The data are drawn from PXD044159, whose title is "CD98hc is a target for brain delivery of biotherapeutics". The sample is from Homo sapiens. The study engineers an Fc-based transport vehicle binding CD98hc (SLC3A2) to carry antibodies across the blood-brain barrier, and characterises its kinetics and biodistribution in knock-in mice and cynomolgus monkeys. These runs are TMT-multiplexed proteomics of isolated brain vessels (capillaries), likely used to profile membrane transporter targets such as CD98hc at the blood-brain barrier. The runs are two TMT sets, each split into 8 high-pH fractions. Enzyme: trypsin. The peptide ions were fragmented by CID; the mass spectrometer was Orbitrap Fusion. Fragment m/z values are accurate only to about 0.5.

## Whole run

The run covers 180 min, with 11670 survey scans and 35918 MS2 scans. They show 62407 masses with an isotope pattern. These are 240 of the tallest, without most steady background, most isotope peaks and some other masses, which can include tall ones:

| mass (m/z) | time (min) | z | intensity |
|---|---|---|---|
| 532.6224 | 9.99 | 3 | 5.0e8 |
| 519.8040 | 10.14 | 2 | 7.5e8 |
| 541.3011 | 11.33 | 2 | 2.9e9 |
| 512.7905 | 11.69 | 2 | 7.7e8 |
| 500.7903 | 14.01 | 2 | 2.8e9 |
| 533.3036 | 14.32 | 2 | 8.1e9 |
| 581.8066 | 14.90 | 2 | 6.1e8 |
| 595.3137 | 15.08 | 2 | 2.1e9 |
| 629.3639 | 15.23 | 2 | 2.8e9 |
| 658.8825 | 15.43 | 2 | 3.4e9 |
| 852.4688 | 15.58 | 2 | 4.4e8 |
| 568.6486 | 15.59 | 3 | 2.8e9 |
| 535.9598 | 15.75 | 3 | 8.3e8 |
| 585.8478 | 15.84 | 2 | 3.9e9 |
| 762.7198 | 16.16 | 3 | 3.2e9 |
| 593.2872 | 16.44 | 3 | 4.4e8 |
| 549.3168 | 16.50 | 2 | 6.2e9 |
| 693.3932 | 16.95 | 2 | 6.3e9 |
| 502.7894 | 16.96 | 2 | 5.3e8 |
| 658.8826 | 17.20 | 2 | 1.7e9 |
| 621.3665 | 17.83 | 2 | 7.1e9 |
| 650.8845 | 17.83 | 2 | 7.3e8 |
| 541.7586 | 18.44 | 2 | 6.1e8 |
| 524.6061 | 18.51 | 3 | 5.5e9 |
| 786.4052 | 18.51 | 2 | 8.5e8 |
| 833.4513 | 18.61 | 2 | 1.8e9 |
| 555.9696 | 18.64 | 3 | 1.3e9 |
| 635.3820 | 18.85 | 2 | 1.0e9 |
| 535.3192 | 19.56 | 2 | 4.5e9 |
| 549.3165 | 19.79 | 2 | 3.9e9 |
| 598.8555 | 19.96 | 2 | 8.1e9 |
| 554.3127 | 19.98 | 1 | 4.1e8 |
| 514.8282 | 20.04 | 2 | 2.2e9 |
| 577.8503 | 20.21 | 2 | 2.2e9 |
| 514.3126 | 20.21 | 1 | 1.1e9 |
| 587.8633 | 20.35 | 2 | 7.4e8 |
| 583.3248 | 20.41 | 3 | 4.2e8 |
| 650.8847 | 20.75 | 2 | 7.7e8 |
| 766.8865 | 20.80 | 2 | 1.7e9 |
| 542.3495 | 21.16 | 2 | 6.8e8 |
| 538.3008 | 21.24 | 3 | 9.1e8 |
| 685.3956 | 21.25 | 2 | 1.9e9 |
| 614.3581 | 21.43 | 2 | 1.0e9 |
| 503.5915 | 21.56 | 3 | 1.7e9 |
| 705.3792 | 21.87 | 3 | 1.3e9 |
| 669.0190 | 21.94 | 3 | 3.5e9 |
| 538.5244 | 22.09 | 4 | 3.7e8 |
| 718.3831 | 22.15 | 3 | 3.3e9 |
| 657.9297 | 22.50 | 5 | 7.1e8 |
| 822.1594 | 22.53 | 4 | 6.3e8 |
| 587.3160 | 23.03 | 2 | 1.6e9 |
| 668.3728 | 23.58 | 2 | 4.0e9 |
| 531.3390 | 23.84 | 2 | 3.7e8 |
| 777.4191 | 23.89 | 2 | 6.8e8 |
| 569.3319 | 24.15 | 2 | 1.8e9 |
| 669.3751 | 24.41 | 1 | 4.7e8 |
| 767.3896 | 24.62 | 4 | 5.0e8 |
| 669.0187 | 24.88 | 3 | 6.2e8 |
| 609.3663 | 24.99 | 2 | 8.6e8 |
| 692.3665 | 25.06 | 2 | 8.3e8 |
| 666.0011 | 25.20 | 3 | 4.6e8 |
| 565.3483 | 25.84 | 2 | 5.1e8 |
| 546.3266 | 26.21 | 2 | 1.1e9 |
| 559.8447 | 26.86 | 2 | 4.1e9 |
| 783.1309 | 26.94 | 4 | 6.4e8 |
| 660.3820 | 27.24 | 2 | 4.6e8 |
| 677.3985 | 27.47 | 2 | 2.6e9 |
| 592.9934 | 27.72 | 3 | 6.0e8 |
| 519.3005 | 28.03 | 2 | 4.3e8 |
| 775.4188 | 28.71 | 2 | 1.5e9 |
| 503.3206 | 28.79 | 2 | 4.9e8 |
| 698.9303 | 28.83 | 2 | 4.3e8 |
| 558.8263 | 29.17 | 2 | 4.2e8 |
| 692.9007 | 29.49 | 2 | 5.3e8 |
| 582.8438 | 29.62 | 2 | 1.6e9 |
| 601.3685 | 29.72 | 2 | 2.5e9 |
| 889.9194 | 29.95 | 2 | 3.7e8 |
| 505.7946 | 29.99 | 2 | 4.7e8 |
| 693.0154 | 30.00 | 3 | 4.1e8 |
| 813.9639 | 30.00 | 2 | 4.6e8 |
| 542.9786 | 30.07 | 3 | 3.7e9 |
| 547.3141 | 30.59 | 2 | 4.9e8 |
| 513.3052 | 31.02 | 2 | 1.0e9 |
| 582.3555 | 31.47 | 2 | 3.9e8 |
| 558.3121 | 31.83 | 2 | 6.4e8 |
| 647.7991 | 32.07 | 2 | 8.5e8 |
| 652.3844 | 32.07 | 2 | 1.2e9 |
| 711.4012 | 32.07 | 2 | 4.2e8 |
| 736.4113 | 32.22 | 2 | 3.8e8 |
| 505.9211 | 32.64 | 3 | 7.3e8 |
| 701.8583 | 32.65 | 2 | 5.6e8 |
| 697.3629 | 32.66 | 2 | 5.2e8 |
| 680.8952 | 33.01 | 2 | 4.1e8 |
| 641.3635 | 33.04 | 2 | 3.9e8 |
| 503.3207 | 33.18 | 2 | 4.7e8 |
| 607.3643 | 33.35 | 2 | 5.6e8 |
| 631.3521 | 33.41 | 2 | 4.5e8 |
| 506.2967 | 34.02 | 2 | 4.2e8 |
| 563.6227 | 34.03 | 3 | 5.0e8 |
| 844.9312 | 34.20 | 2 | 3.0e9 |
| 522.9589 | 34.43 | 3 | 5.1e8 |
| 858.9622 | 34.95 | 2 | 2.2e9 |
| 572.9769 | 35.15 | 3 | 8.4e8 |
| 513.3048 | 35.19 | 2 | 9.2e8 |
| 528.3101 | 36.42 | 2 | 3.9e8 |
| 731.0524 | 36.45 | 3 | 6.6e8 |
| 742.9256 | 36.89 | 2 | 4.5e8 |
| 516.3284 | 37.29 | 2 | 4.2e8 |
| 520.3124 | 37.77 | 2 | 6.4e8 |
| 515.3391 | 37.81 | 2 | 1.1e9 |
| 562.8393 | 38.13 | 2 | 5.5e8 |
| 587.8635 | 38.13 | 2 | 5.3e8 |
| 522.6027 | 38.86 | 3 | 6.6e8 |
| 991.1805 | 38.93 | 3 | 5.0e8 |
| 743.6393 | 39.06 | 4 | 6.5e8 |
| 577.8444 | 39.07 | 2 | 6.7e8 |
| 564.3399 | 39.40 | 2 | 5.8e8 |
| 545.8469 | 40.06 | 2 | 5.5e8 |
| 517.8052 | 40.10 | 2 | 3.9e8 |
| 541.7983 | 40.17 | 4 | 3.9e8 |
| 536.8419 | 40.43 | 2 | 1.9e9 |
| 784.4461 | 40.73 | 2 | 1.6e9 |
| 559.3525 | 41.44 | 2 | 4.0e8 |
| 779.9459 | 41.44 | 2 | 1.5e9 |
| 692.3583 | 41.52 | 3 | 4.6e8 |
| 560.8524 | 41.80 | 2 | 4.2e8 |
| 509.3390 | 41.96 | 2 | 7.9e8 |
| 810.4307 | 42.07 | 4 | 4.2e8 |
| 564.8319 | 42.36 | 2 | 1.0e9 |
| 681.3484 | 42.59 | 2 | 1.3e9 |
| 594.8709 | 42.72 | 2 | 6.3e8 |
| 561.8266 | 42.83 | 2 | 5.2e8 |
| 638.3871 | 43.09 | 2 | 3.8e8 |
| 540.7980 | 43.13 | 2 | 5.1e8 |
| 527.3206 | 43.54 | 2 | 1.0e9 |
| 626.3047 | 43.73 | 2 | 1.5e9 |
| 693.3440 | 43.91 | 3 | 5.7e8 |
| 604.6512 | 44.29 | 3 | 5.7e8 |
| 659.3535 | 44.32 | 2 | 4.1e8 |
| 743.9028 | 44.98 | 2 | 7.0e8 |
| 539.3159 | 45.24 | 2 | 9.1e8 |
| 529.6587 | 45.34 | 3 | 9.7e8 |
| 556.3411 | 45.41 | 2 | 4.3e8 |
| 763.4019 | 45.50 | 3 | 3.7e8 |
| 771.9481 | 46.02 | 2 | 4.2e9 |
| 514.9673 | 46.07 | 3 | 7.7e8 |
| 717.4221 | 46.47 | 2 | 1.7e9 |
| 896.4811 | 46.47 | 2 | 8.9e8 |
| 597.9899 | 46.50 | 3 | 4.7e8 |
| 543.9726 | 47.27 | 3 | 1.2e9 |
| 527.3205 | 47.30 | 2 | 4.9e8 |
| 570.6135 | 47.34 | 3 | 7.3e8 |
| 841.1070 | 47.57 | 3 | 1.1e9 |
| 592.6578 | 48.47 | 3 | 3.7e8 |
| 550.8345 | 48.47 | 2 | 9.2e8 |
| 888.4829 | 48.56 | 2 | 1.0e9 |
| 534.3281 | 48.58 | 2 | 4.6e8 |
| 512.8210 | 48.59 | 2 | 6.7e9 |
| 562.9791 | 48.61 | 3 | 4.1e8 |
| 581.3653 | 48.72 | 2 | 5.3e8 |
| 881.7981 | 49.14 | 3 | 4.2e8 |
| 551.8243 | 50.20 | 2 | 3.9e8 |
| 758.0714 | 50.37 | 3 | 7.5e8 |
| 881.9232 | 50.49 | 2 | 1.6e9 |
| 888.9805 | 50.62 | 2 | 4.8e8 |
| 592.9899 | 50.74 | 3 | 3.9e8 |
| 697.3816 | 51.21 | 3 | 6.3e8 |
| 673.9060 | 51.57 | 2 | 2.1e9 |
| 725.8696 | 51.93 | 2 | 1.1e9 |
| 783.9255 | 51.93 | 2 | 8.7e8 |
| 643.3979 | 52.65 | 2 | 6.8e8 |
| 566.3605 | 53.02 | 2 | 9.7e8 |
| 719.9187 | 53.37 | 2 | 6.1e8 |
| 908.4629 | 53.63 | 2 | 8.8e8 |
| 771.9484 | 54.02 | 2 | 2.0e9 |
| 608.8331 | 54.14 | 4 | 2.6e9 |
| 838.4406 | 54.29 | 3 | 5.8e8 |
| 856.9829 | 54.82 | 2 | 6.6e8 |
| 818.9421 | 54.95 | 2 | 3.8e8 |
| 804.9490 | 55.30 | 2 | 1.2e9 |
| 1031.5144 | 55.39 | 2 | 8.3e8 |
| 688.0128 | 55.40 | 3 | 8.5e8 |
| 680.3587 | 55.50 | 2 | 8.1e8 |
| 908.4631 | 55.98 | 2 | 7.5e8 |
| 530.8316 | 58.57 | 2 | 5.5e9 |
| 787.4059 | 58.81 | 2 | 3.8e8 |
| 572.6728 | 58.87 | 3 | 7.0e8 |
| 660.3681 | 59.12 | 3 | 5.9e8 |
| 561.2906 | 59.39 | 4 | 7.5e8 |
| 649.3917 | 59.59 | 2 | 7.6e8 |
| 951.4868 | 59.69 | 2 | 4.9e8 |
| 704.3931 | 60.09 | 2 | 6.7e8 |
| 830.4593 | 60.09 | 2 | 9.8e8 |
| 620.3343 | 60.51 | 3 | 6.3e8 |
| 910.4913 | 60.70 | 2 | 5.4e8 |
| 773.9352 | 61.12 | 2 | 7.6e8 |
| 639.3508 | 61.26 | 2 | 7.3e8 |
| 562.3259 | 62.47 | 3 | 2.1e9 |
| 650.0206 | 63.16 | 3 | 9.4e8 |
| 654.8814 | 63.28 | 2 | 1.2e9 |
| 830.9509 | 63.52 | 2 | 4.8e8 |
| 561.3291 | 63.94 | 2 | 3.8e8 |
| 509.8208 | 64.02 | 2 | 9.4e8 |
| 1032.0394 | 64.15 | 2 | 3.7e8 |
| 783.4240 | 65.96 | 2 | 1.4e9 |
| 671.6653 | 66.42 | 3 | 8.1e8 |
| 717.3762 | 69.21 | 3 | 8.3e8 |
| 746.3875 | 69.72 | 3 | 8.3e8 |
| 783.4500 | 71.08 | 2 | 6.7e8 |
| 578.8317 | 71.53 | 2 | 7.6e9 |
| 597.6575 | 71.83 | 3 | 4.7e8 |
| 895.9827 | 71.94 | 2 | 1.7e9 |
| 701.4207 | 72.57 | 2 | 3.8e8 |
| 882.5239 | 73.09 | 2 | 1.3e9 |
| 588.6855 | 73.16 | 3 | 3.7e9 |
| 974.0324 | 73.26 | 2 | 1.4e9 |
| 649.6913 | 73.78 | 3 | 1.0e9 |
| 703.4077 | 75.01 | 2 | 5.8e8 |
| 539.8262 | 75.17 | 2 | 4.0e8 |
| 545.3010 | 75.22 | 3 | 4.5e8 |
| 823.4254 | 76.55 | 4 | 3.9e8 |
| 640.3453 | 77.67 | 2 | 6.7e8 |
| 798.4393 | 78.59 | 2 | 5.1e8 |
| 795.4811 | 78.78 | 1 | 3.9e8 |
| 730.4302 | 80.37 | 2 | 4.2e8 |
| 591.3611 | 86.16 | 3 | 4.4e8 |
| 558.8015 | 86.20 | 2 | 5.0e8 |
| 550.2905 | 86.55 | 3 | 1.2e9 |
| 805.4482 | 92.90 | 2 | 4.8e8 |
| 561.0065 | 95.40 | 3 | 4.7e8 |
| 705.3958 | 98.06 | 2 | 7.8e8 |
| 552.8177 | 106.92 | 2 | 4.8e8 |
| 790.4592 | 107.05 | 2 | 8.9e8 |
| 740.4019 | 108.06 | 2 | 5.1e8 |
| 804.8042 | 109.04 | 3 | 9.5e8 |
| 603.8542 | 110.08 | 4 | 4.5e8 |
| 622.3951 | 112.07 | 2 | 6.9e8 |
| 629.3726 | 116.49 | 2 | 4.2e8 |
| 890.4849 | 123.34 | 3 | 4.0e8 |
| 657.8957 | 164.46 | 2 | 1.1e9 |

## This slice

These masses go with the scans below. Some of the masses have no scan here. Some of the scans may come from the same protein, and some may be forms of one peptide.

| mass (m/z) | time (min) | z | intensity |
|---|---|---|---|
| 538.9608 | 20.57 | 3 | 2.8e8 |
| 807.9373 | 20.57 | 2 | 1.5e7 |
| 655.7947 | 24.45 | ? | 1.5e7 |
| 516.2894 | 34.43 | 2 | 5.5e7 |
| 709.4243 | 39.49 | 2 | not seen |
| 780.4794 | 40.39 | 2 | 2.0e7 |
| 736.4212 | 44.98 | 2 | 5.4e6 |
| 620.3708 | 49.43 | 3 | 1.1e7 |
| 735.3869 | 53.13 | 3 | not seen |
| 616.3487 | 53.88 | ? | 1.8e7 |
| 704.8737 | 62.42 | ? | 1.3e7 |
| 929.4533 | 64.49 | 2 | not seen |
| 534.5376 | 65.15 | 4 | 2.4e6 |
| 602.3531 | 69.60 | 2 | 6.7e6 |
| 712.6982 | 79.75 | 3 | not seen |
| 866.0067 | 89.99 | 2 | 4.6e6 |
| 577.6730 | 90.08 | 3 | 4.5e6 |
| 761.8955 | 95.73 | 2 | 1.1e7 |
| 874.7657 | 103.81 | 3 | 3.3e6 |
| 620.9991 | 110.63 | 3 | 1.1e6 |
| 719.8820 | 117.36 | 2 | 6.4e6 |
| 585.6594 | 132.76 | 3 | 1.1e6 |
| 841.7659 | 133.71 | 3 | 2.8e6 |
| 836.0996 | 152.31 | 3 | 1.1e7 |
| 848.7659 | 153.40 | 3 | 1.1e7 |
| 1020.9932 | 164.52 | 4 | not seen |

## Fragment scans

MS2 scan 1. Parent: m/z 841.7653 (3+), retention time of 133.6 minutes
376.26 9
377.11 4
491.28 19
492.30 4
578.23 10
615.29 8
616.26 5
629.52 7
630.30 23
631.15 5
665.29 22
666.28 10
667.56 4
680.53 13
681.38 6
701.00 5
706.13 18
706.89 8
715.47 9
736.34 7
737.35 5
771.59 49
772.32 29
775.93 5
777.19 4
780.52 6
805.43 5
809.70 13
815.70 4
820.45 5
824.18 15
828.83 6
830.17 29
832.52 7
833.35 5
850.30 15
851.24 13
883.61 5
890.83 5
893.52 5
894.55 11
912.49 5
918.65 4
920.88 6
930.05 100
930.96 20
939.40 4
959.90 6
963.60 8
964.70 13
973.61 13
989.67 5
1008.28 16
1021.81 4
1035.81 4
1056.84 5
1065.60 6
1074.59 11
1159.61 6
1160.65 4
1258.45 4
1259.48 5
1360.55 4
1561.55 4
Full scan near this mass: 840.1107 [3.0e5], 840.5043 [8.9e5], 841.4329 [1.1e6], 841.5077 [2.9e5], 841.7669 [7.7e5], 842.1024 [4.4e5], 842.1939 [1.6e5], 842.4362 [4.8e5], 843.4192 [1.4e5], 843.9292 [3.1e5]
Peptide: (+229.16)-N(+0.98)M(+15.99)DPLNDNVTSLLNASSDK(+229.16) 50%; (+229.16)-NM(+15.99)DPLN(+0.98)DNVTSLLNASSDK(+229.16) 25%; (+229.16)-NMDP(+15.99)LN(+0.98)DNVTSLLNASSDK(+229.16) 10%
Positional isomers that this scan does not fully resolve.
Protein: Myosin-11 (MYH11, P35749)
Peak labels under the best match:
376.26 y1
491.28 y2
578.23 y3
665.29 y4
736.34 y5
850.30 y6
963.60 y7
1259.48 b9
630.30 b9 2+
1360.55 b10
680.53 b10 2+
894.55 b14 2+
930.05 b15 2+
973.61 b16 2+
1074.59 b18 2+
715.47 b11-H2O 2+
771.59 b12-H2O 2+
920.88 b15-H2O 2+
964.70 b16-H2O 2+
1065.60 b18-H2O 2+
666.28 y4 isotope

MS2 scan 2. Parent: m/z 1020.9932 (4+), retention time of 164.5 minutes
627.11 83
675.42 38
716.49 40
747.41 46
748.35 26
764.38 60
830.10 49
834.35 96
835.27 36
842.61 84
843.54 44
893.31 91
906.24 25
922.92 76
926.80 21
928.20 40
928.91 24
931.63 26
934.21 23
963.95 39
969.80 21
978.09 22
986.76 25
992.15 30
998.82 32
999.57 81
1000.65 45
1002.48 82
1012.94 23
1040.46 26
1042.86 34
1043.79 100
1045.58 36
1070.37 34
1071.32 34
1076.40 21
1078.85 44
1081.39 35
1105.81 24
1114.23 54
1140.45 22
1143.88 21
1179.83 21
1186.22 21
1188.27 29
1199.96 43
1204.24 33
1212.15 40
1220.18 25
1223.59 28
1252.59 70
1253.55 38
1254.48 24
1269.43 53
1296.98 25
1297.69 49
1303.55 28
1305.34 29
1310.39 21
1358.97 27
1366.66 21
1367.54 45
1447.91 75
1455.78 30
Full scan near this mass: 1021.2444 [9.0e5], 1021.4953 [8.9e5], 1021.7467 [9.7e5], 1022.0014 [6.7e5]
Peptide: (+229.16)-IADAFSPASVDNQLNAQLAAGNPGYNPYVEC(+57.02)QDSVR 90%
Protein: Lipolysis-stimulated lipoprotein receptor (LSR, Q86X29)
Peak labels:
764.38 y6
893.31 y7
1252.59 y10
1366.66 y11
998.82 y18 2+
1212.15 y22 2+
747.41 b5
834.35 b6
1002.48 b8
1303.55 b11
1042.86 b18 2+
1078.85 b19 2+
1114.23 b20 2+
1199.96 b22 2+
748.35 b5 isotope
835.27 b6 isotope
1253.55 y10 isotope

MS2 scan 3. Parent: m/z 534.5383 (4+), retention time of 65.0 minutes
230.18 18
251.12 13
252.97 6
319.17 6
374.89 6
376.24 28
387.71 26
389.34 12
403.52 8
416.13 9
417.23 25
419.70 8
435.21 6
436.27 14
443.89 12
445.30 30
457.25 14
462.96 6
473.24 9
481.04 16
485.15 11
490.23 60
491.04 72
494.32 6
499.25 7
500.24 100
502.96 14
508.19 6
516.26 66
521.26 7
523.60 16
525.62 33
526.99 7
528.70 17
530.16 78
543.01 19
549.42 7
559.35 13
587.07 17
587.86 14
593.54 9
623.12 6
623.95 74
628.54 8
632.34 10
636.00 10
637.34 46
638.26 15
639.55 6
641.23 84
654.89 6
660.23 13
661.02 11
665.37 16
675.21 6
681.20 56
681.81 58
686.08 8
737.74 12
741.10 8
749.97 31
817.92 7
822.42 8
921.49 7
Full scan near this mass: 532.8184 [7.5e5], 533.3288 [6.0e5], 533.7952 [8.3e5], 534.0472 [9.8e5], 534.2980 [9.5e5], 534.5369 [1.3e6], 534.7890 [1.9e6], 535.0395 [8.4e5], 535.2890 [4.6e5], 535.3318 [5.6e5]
Peptide: (+229.16)-RDFSAPTLEDHFNK(+229.16) 95%
Protein: Microfibrillar-associated protein 1 (MFAP1, P55081)
Peak labels:
376.24 y1
490.23 y2
637.34 y3
319.17 y3 2+
387.71 y4 2+
445.30 y5 2+
665.37 y9 2+
817.92 y12 2+
251.12 b2 2+
502.96 b7 2+
559.35 b8 2+
623.95 b9 2+
681.81 b10 2+
749.97 b11 2+
500.24 b11 3+
473.24 a2 or y2-NH3
530.16 prec-H2O 4+
638.26 y3 isotope

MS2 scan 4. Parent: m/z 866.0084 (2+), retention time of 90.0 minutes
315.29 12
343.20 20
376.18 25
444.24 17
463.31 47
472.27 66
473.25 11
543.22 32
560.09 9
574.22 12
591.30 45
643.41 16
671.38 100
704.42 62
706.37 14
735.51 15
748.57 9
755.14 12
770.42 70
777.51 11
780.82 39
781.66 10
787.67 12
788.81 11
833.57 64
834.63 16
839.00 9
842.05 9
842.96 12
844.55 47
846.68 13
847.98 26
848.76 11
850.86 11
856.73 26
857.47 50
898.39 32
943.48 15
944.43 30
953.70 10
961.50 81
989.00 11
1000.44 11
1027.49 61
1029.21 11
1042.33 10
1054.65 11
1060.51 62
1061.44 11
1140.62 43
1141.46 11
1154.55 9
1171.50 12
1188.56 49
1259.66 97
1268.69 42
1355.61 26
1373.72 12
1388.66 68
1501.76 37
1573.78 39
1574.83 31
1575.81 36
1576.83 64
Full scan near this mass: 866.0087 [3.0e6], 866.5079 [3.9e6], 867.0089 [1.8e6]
Peptide: (+229.16)-LEAQVQELQSK(+229.16) 99%
Protein: Myosin-11 (MYH11, P35749)
Peak labels:
376.18 y1
463.31 y2
591.30 y3
704.42 y4
833.57 y5
961.50 y6
1060.51 y7
1188.56 y8
1259.66 y9
1388.66 y10
343.20 b1
472.27 b2
543.22 b3
671.38 b4
770.42 b5
898.39 b6
1027.49 b7
1140.62 b8
1268.69 b9
1355.61 b10
574.22 y3-NH3
943.48 y6-H2O
315.29 a1
444.24 a2
643.41 a4
473.25 b2 isotope
834.63 y5 isotope
1061.44 y7 isotope
1141.46 b8 isotope

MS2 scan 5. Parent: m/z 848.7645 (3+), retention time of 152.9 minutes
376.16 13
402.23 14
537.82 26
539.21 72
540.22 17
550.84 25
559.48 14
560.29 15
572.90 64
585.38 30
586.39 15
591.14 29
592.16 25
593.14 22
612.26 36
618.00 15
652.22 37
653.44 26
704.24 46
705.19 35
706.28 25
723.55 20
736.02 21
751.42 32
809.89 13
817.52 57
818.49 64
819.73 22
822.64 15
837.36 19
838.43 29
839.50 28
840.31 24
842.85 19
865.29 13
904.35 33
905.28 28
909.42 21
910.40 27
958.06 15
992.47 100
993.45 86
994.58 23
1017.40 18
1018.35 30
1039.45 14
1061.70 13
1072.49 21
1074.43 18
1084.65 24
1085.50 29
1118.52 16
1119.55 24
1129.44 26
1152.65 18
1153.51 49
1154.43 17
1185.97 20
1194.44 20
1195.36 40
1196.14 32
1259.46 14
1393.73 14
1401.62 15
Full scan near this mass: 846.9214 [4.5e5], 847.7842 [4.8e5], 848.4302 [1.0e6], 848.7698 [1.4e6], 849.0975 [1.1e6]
Peptide: (+229.16)-VEDMAELTC(+57.02)LNEASVLHNLR picked at isotope +1 70%; (+229.16)-VEDMAELTC(+57.02)LN(+0.98)EASVLHNLR 10%
The extra dalton could be deamidation or an isotope peak.
Protein: Myosin-11 (MYH11, P35749), if the peptide is right
Peak labels under the best match:
402.23 y3
539.21 y4
652.22 y5
751.42 y6
376.16 y6 2+
838.43 y7
909.42 y8
1152.65 y10
704.24 b4
904.35 b6
1017.40 b7
1118.52 b8
817.52 b12 2+
1119.55 b18-H2O 2+
540.22 y4 isotope

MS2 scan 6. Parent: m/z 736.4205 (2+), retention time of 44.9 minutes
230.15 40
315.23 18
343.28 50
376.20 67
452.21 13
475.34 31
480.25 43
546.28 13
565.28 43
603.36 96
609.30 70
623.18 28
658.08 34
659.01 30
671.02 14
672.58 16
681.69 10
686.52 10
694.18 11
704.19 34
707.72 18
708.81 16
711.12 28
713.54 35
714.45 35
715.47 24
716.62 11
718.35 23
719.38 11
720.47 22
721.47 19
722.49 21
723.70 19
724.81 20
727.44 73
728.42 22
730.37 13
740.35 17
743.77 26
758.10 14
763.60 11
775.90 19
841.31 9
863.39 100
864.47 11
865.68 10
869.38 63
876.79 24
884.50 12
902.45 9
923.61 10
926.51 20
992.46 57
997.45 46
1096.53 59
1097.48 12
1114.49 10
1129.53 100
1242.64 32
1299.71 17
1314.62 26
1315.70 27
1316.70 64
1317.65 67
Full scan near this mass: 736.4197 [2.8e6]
Peptide: (+229.16)-LHEMEGAVK(+229.16) 99%
Protein: Myosin-11 (MYH11, P35749)
Peak labels:
376.20 y1
475.34 y2
546.28 y3
603.36 y4
863.39 y6
992.46 y7
1129.53 y8
565.28 y8 2+
343.28 b1
480.25 b2
609.30 b3
740.35 b4
869.38 b5
926.51 b6
997.45 b7
1096.53 b8
315.23 a1
452.21 a2
727.44 prec-H2O 2+
864.47 y6 isotope
1097.48 b8 isotope

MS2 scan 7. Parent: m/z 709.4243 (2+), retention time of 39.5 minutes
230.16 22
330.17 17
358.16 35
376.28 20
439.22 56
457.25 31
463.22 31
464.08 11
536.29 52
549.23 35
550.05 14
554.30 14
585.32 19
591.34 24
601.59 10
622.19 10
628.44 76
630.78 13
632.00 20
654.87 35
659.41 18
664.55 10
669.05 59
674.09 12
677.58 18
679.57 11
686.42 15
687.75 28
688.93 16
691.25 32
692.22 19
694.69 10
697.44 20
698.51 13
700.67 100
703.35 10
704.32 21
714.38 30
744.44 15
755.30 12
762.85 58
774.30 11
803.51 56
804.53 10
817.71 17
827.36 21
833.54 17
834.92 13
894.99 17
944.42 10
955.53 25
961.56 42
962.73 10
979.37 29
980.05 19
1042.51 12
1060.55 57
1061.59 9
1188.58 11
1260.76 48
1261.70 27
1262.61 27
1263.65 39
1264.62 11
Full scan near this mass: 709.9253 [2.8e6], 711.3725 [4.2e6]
Compared with scan 4, this peptide measures about 313.17 Da lighter. Recurring here: that scan's y1, y2, y3, y4, y5, y6 and y7. Shifted by that mass: that scan's b4 to 358.16 (b1 here), b5 to 457.25 (b2 here), b6 to 585.32 (b3 here), b7 to 714.38 (b4 here), b8 to 827.36 (b5 here).
Peptide: (+229.16)-QVQELQSK(+229.16) 99%
Protein: Myosin-11 (MYH11, P35749)
Peak labels:
376.28 y1
463.22 y2
591.34 y3
704.32 y4
833.54 y5
961.56 y6
1060.55 y7
358.16 b1
457.25 b2
585.32 b3
714.38 b4
827.36 b5
955.53 b6
1042.51 b7
439.22 b2-H2O
330.17 a1
686.42 y4-H2O or a4
700.67 prec-H2O 2+
464.08 y2 isotope
962.73 y6 isotope
1061.59 y7 isotope

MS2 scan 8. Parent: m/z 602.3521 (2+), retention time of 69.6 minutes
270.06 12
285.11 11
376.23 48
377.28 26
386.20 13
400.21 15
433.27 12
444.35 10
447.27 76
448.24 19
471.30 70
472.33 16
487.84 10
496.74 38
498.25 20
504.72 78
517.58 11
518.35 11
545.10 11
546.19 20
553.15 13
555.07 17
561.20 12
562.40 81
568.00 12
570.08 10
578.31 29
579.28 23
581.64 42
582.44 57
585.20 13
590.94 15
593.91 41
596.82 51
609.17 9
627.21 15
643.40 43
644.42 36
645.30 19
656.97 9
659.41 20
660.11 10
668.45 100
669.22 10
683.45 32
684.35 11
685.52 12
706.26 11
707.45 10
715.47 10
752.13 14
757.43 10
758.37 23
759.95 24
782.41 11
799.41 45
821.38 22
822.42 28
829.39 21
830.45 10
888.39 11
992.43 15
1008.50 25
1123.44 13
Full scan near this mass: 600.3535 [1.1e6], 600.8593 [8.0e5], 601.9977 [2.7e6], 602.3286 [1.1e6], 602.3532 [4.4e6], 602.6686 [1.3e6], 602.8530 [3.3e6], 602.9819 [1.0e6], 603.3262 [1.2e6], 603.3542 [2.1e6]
Peptide: IVGLDQMAK(+229.16) 99%
Protein: Myosin-11 (MYH11, P35749)
Peak labels:
376.23 y1
447.27 y2
578.31 y3
706.26 y4
821.38 y5
496.74 y7 2+
270.06 b3
498.25 b5
757.43 b7
561.20 y3-NH3
448.24 y2 isotope

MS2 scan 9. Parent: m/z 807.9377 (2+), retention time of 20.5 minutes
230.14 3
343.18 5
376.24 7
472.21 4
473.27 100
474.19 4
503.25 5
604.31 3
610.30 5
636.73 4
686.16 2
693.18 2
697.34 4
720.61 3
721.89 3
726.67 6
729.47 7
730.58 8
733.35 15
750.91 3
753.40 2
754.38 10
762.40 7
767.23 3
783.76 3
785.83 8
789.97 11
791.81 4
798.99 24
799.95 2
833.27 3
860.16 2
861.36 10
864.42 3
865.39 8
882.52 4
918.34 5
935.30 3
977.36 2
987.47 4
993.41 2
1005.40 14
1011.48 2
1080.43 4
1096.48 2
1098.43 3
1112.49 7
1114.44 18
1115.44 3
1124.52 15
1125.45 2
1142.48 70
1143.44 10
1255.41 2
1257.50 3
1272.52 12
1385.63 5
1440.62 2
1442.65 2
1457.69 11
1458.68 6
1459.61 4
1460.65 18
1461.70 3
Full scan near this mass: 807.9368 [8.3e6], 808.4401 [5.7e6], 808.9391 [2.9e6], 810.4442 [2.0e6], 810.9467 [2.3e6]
Peptide: (+229.16)-LC(+57.02)TEQGSHPK(+229.16) 99%
Protein: Myosin-11 (MYH11, P35749)
Peak labels:
376.24 y1
473.27 y2
610.30 y3
697.34 y4
754.38 y5
882.52 y6
1011.48 y7
1112.49 y8
1272.52 y9
636.73 y9 2+
343.18 b1
503.25 b2
604.31 b3
733.35 b4
861.36 b5
918.34 b6
1005.40 b7
1142.48 b8
864.42 y6-H2O
865.39 y6-NH3
993.41 y7-H2O
987.47 b7-H2O
1124.52 b8-H2O
1114.44 a8
798.99 prec-H2O 2+
474.19 y2 isotope
1143.44 b8 isotope

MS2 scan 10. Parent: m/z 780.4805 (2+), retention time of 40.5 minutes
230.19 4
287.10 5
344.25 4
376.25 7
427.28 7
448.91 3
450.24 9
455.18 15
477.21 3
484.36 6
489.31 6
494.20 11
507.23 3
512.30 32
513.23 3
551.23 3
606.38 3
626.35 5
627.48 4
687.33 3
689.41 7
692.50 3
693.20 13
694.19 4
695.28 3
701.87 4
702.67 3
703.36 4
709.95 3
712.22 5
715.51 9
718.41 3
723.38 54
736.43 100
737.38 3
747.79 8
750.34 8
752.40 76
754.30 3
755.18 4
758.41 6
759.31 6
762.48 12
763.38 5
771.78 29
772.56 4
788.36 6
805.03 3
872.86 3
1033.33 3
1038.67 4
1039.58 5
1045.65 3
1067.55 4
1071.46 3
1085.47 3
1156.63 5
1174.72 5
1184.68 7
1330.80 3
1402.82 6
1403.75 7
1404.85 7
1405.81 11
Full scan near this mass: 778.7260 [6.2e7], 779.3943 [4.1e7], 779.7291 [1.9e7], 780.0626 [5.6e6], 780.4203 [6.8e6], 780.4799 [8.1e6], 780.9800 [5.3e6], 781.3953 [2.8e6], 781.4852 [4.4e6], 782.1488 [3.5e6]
Peptide: (+229.16)-REQEVTVLK(+229.16) 90%
Protein: Myosin-11 (MYH11, P35749)
Peak labels:
376.25 y1
489.31 y2
689.41 y4
1045.65 y7
1174.72 y8
1071.46 b7
1184.68 b8
450.24 y6-H2O 2+
626.35 b3-NH3
754.30 b4-H2O
771.78 prec-H2O 2+

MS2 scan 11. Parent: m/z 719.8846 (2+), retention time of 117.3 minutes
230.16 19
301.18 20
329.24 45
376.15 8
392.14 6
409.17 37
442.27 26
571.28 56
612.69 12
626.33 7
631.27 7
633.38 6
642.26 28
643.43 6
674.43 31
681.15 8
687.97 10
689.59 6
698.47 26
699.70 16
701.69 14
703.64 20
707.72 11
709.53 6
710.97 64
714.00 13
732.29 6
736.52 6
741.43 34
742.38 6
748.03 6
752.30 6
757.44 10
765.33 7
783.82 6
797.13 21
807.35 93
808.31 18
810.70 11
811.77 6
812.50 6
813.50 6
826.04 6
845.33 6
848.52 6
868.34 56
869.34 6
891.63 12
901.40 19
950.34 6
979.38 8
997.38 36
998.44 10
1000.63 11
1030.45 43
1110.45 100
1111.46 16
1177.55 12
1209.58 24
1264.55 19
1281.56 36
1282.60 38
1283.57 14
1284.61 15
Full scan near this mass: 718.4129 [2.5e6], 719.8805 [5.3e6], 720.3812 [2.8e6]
Peptide: (+229.16)-VLEAVC(+57.02)EFSR 99%
Protein: Rho family-interacting cell polarization regulator 1 (RIPOR1, Q6ZS17)
Peak labels:
409.17 y3
868.34 y7
997.38 y8
1110.45 y9
329.24 b1
442.27 b2
571.28 b3
642.26 b4
741.43 b5
901.40 b6
1030.45 b7
1177.55 b8
1264.55 b9
392.14 y3-NH3
681.15 y5-NH3
979.38 y8-H2O
301.18 a1
710.97 prec-H2O 2+
643.43 b4 isotope
742.38 b5 isotope
869.34 y7 isotope
998.44 y8 isotope
1111.46 y9 isotope

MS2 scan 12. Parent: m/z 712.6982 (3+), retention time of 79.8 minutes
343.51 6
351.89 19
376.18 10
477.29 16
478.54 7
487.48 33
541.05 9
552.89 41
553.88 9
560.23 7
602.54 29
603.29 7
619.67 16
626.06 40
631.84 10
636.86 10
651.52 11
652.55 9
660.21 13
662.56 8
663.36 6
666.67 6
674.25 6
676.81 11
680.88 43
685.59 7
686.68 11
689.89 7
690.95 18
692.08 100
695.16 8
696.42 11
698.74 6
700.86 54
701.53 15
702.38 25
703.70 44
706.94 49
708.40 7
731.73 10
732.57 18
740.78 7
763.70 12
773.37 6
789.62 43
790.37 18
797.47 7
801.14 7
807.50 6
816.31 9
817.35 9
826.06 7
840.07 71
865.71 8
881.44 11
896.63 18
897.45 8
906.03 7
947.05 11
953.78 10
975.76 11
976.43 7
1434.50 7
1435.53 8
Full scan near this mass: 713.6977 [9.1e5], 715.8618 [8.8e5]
Peptide: WGTLTDC(+57.02)VVMRDPQTK(+229.16) 99%
Protein: Heterogeneous nuclear ribonucleoprotein A3 (HNRNPA3, P51991)
Peak labels:
376.18 y1
477.29 y2
702.38 y4
351.89 y4 2+
487.48 y6 2+
552.89 y7 2+
602.54 y8 2+
731.73 y10 2+
789.62 y11 2+
840.07 y12 2+
896.63 y13 2+
947.05 y14 2+
631.84 y14 3+
975.76 y15 2+
674.25 b6
660.21 b11 2+
1434.50 b12
816.31 b7-H2O
651.52 b11-H2O 2+
706.94 prec-H2O 3+

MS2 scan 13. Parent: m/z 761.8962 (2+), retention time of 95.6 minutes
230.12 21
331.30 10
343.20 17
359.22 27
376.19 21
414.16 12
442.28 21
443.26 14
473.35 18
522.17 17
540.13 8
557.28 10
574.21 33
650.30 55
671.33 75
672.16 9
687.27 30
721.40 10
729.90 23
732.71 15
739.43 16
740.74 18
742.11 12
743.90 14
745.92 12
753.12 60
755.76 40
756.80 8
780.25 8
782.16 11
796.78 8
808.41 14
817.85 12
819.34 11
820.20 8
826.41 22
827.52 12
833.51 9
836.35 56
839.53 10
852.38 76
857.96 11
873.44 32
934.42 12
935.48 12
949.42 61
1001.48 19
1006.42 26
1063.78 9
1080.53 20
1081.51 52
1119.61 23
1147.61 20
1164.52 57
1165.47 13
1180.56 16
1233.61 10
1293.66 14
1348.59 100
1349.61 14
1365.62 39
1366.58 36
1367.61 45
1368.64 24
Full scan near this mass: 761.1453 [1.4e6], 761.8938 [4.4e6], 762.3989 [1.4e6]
Peptide: (+229.16)-EYQWIGLNDR 99%
Protein: Brevican core protein (BCAN, Q96GW7)
Peak labels:
574.21 y5
687.27 y6
873.44 y7
1001.48 y8
1164.52 y9
359.22 b1
522.17 b2
650.30 b3
836.35 b4
949.42 b5
1006.42 b6
1119.61 b7
1233.61 b8
1348.59 b9
819.34 b4-NH3
331.30 a1
808.41 a4
753.12 prec-H2O 2+
1165.47 y9 isotope
1349.61 b9 isotope

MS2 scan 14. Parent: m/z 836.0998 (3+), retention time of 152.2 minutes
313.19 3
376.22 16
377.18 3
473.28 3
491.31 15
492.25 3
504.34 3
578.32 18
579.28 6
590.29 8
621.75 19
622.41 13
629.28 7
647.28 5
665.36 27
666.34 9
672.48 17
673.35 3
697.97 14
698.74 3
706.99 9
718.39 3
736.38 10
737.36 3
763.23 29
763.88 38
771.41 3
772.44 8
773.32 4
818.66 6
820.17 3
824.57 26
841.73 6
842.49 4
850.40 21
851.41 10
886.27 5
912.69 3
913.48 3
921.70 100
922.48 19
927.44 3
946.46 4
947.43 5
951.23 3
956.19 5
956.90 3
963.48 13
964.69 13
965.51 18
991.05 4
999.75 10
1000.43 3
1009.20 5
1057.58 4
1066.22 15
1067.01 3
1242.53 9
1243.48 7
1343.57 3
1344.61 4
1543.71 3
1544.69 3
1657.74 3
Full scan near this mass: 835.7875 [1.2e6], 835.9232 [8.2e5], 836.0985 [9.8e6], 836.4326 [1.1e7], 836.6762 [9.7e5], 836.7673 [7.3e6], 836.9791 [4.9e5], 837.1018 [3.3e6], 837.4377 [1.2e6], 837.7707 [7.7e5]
Peptide: (+229.16)-NMDPLNDNVTSLLNASSDK(+229.16) 99%
Protein: Myosin-11 (MYH11, P35749)
Peak labels:
376.22 y1
491.31 y2
578.32 y3
665.36 y4
736.38 y5
850.40 y6
963.48 y7
590.29 b3
1242.53 b9
621.75 b9 2+
1343.57 b10
672.48 b10 2+
1543.71 b12
921.70 b15 2+
1066.22 b18 2+
473.28 y2-H2O
647.28 y4-H2O
718.39 y5-H2O
946.46 y7-NH3
706.99 b11-H2O 2+
763.23 b12-H2O 2+
999.75 b17-H2O 2+
377.18 y1 isotope
492.25 y2 isotope
579.28 y3 isotope
666.34 y4 isotope
737.36 y5 isotope
851.41 y6 isotope
1243.48 b9 isotope
1544.69 b12 isotope

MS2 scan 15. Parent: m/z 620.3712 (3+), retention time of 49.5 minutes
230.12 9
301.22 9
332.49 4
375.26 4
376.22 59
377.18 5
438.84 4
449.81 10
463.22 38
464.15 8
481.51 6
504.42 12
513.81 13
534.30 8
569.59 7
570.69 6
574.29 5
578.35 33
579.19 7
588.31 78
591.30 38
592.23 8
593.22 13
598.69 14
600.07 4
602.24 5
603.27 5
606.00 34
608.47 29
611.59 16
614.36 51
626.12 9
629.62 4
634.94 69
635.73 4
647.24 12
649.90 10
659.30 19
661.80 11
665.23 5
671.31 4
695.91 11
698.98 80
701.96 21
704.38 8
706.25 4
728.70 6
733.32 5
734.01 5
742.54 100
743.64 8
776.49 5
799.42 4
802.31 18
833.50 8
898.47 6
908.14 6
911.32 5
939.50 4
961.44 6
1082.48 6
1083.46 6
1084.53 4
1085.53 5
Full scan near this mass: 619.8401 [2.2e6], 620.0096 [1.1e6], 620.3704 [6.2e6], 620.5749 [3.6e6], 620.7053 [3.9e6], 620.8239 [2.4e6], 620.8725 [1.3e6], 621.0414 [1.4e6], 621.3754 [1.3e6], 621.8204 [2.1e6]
Against scan 4, the neutral mass is about 128.09 Da heavier. Recurring here: scan 4's y1, y2, y3, y4, y5 and y6. Moved by the same mass: that scan's b3 to 671.31 (b4 here), b4 to 799.42 (b5 here), b5 to 898.47 (b6 here).
Peptide: K(+229.16)LEAQVQELQSK(+229.16) 90%; (+229.16)-KLEAQVQELQSK(+229.16) 5%
Positional isomers that this scan does not fully resolve.
Protein: Myosin-11 (MYH11, P35749)
Peak labels under the best match:
376.22 y1
463.22 y2
591.30 y3
704.38 y4
833.50 y5
961.44 y6
481.51 y6 2+
671.31 b4
799.42 b5
898.47 b6
449.81 b6 2+
513.81 b7 2+
578.35 b8 2+
634.94 b9 2+
698.98 b10 2+
742.54 b11 2+
574.29 y3-NH3
614.36 prec-H2O 3+
377.18 y1 isotope
464.15 y2 isotope
592.23 y3 isotope

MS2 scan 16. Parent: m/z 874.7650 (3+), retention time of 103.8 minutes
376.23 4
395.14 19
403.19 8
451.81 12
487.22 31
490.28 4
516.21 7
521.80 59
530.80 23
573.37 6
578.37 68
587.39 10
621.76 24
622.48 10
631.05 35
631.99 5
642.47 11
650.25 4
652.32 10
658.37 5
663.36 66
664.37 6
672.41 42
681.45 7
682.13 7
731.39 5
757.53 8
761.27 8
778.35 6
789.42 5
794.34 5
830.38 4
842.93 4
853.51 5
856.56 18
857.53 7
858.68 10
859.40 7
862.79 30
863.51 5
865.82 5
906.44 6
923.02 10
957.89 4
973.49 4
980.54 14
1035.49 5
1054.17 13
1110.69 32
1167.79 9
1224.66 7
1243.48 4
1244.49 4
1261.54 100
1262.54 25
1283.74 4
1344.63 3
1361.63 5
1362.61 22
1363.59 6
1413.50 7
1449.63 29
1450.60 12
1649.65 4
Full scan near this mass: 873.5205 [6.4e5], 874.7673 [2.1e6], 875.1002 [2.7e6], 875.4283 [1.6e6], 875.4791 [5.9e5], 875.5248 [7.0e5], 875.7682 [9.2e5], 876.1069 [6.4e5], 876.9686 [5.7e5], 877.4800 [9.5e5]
Peptide: (+229.16)-MYGAHLASISTPEEQDFINNR 99%
Protein: Brevican core protein (BCAN, Q96GW7)
Peak labels:
403.19 y3
516.21 y4
663.36 y5
778.35 y6
906.44 y7
1035.49 y8
1261.54 y10
1362.61 y11
1449.63 y12
1649.65 y14
652.32 b4
789.42 b5
395.14 b5 2+
451.81 b6 2+
973.49 b7
487.22 b7 2+
530.80 b8 2+
587.39 b9 2+
631.05 b10 2+
1361.63 b11
794.34 b13 2+
858.68 b14 2+
923.02 b15 2+
980.54 b16 2+
1054.17 b17 2+
1110.69 b18 2+
1167.79 b19 2+
1224.66 b20 2+
1344.63 y11-H2O
621.76 b10-H2O 2+
672.41 b11-H2O 2+
664.37 y5 isotope
1262.54 y10 isotope
1363.59 y11 isotope
1450.60 y12 isotope

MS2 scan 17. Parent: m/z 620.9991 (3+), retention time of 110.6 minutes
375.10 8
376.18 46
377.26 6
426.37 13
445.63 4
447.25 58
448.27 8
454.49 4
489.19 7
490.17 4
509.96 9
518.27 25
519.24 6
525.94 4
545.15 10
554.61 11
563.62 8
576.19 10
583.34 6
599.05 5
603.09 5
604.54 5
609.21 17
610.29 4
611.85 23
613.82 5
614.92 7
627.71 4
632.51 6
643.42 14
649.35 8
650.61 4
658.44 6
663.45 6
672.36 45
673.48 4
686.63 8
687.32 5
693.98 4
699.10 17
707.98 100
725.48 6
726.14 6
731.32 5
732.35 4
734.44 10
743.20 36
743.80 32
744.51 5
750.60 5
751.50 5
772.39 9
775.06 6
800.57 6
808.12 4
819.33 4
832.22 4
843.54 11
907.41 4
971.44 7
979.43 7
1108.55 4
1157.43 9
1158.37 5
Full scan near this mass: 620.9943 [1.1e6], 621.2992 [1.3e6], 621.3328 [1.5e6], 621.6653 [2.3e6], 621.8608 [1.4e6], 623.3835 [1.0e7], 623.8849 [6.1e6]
Peptide: NFINSPVAQADWAAK(+229.16) 99%
Protein: Myosin-11 (MYH11, P35749)
Peak labels:
376.18 y1
447.25 y2
518.27 y3
819.33 y5
445.63 y6 2+
509.96 y7 2+
545.15 y8 2+
643.42 y10 2+
686.63 y11 2+
375.10 b3
489.19 b4
576.19 b5
772.39 b7
971.44 b9
1157.43 b11
672.36 b12 2+
707.98 b13 2+
743.20 b14 2+
734.44 b14-H2O 2+
377.26 y1 isotope
448.27 y2 isotope
519.24 y3 isotope
1158.37 b11 isotope

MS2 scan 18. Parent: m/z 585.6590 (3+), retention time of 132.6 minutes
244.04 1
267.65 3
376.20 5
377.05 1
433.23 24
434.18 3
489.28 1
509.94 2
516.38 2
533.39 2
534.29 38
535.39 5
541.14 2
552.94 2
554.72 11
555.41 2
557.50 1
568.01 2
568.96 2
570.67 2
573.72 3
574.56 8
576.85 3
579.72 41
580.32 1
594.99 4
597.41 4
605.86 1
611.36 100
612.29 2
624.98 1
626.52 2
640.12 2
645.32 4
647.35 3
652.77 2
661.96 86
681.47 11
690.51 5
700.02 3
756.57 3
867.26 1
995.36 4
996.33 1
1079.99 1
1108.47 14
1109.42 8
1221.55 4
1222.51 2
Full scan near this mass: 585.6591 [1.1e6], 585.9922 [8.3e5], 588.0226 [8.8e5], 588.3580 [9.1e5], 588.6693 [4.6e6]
Peptide: no peptide assigned

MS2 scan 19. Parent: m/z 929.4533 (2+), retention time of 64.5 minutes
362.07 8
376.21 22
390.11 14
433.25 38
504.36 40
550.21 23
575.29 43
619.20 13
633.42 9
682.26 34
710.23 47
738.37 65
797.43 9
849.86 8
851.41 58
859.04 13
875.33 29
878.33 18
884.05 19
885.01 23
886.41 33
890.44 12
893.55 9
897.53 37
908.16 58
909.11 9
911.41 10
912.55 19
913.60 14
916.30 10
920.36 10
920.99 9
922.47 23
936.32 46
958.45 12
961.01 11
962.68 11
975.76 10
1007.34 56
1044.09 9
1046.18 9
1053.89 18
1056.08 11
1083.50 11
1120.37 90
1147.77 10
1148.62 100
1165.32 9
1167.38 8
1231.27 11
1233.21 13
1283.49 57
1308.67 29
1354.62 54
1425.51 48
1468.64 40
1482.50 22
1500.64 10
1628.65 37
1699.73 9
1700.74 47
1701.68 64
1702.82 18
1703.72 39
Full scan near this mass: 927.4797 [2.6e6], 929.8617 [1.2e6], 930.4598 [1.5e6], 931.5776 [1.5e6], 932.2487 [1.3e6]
Peptide: (+229.16)-C(+57.02)C(+57.02)C(+57.02)PEALYAAGK(+229.16) 99%
Protein: Lipolysis-stimulated lipoprotein receptor (LSR, Q86X29)
Peak labels:
376.21 y1
433.25 y2
504.36 y3
575.29 y4
738.37 y5
851.41 y6
922.47 y7
1148.62 y9
1308.67 y10
1468.64 y11
390.11 b1
550.21 b2
710.23 b3
936.32 b5
1007.34 b6
1120.37 b7
1283.49 b8
1354.62 b9
1425.51 b10
1482.50 b11
362.07 a1
682.26 a3
920.36 prec-H2O 2+

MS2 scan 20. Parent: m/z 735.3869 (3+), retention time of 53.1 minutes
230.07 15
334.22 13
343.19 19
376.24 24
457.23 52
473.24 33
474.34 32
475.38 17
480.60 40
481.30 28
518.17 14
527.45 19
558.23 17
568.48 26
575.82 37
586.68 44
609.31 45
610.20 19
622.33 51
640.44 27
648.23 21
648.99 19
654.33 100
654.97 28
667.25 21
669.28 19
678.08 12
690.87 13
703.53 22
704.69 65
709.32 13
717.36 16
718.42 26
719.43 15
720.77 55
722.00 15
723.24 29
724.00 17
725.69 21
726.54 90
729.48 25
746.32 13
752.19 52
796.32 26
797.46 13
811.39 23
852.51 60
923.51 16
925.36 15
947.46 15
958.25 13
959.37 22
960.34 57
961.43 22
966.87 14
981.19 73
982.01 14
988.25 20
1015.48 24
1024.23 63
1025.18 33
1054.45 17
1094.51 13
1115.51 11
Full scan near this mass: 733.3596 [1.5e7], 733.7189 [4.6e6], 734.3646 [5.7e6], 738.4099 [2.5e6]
Peptide: (+229.16)-GPALTPIRDEEWGGHSPR 99%
Protein: Lipolysis-stimulated lipoprotein receptor (LSR, Q86X29)
Peak labels:
796.32 y7
925.36 y8
1054.45 y9
480.60 y12 3+
959.37 y17 2+
568.48 b4
669.28 b5
575.82 b9 2+
640.44 b10 2+
704.69 b11 2+
923.51 b15 2+
966.87 b16 2+
1015.48 b17 2+
729.48 prec-H2O 3+
797.46 y7 isotope

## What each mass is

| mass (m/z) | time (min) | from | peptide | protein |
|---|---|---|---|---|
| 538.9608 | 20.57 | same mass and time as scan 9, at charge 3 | (+229.16)-LC(+57.02)TEQGSHPK(+229.16) | MYH11 |
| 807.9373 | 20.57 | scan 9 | (+229.16)-LC(+57.02)TEQGSHPK(+229.16) | MYH11 |
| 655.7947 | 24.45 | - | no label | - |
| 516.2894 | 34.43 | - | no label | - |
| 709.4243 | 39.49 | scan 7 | (+229.16)-QVQELQSK(+229.16) | MYH11 |
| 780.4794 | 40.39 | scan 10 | (+229.16)-REQEVTVLK(+229.16) | MYH11 |
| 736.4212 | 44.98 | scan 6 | (+229.16)-LHEMEGAVK(+229.16) | MYH11 |
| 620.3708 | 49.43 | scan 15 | K(+229.16)LEAQVQELQSK(+229.16) (site uncertain) | MYH11 |
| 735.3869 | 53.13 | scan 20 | (+229.16)-GPALTPIRDEEWGGHSPR | LSR |
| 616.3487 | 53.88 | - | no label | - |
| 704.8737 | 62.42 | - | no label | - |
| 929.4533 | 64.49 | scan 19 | (+229.16)-C(+57.02)C(+57.02)C(+57.02)PEALYAAGK(+229.16) | LSR |
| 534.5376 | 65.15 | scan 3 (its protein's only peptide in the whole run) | (+229.16)-RDFSAPTLEDHFNK(+229.16) | MFAP1 (rests on one peptide) |
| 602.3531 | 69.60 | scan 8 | IVGLDQMAK(+229.16) | MYH11 |
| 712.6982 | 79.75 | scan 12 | WGTLTDC(+57.02)VVMRDPQTK(+229.16) | HNRNPA3 |
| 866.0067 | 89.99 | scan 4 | (+229.16)-LEAQVQELQSK(+229.16) | MYH11 |
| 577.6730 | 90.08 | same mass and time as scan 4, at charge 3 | (+229.16)-LEAQVQELQSK(+229.16) | MYH11 |
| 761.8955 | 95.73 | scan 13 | (+229.16)-EYQWIGLNDR | BCAN |
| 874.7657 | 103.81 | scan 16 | (+229.16)-MYGAHLASISTPEEQDFINNR | BCAN |
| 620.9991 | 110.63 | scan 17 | NFINSPVAQADWAAK(+229.16) | MYH11 |
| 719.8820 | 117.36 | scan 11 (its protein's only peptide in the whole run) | (+229.16)-VLEAVC(+57.02)EFSR | RIPOR1 (rests on one peptide) |
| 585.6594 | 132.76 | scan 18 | no label | - |
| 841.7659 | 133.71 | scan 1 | (+229.16)-N(+0.98)M(+15.99)DPLNDNVTSLLNASSDK(+229.16) (site uncertain) | MYH11 |
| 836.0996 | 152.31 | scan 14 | (+229.16)-NMDPLNDNVTSLLNASSDK(+229.16) | MYH11 |
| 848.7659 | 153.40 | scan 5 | (+229.16)-VEDMAELTC(+57.02)LNEASVLHNLR picked at isotope +1 (uncertain) | MYH11, if the peptide is right |
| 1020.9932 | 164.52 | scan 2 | (+229.16)-IADAFSPASVDNQLNAQLAAGNPGYNPYVEC(+57.02)QDSVR | LSR |

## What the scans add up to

- Scans 1, 4, 6, 7, 8, 9, 10, 14, 15 and 17: 9 peptides of Myosin-11 (MYH11, P35749). These scans cover residues 19-33, 553-562, 595-613, 625-633, 1172-1180, 1256-1267 and 1801-1809 of its 1972 residues. Scan 5 may belong here too.
- Scans 2, 19 and 20: 3 peptides of Lipolysis-stimulated lipoprotein receptor (LSR, Q86X29). These scans cover residues 136-171, 302-313 and 449-466 of its 649 residues.
- Scans 13 and 16: 2 peptides of Brevican core protein (BCAN, Q96GW7). These scans cover residues 718-738 and 741-750 of its 911 residues.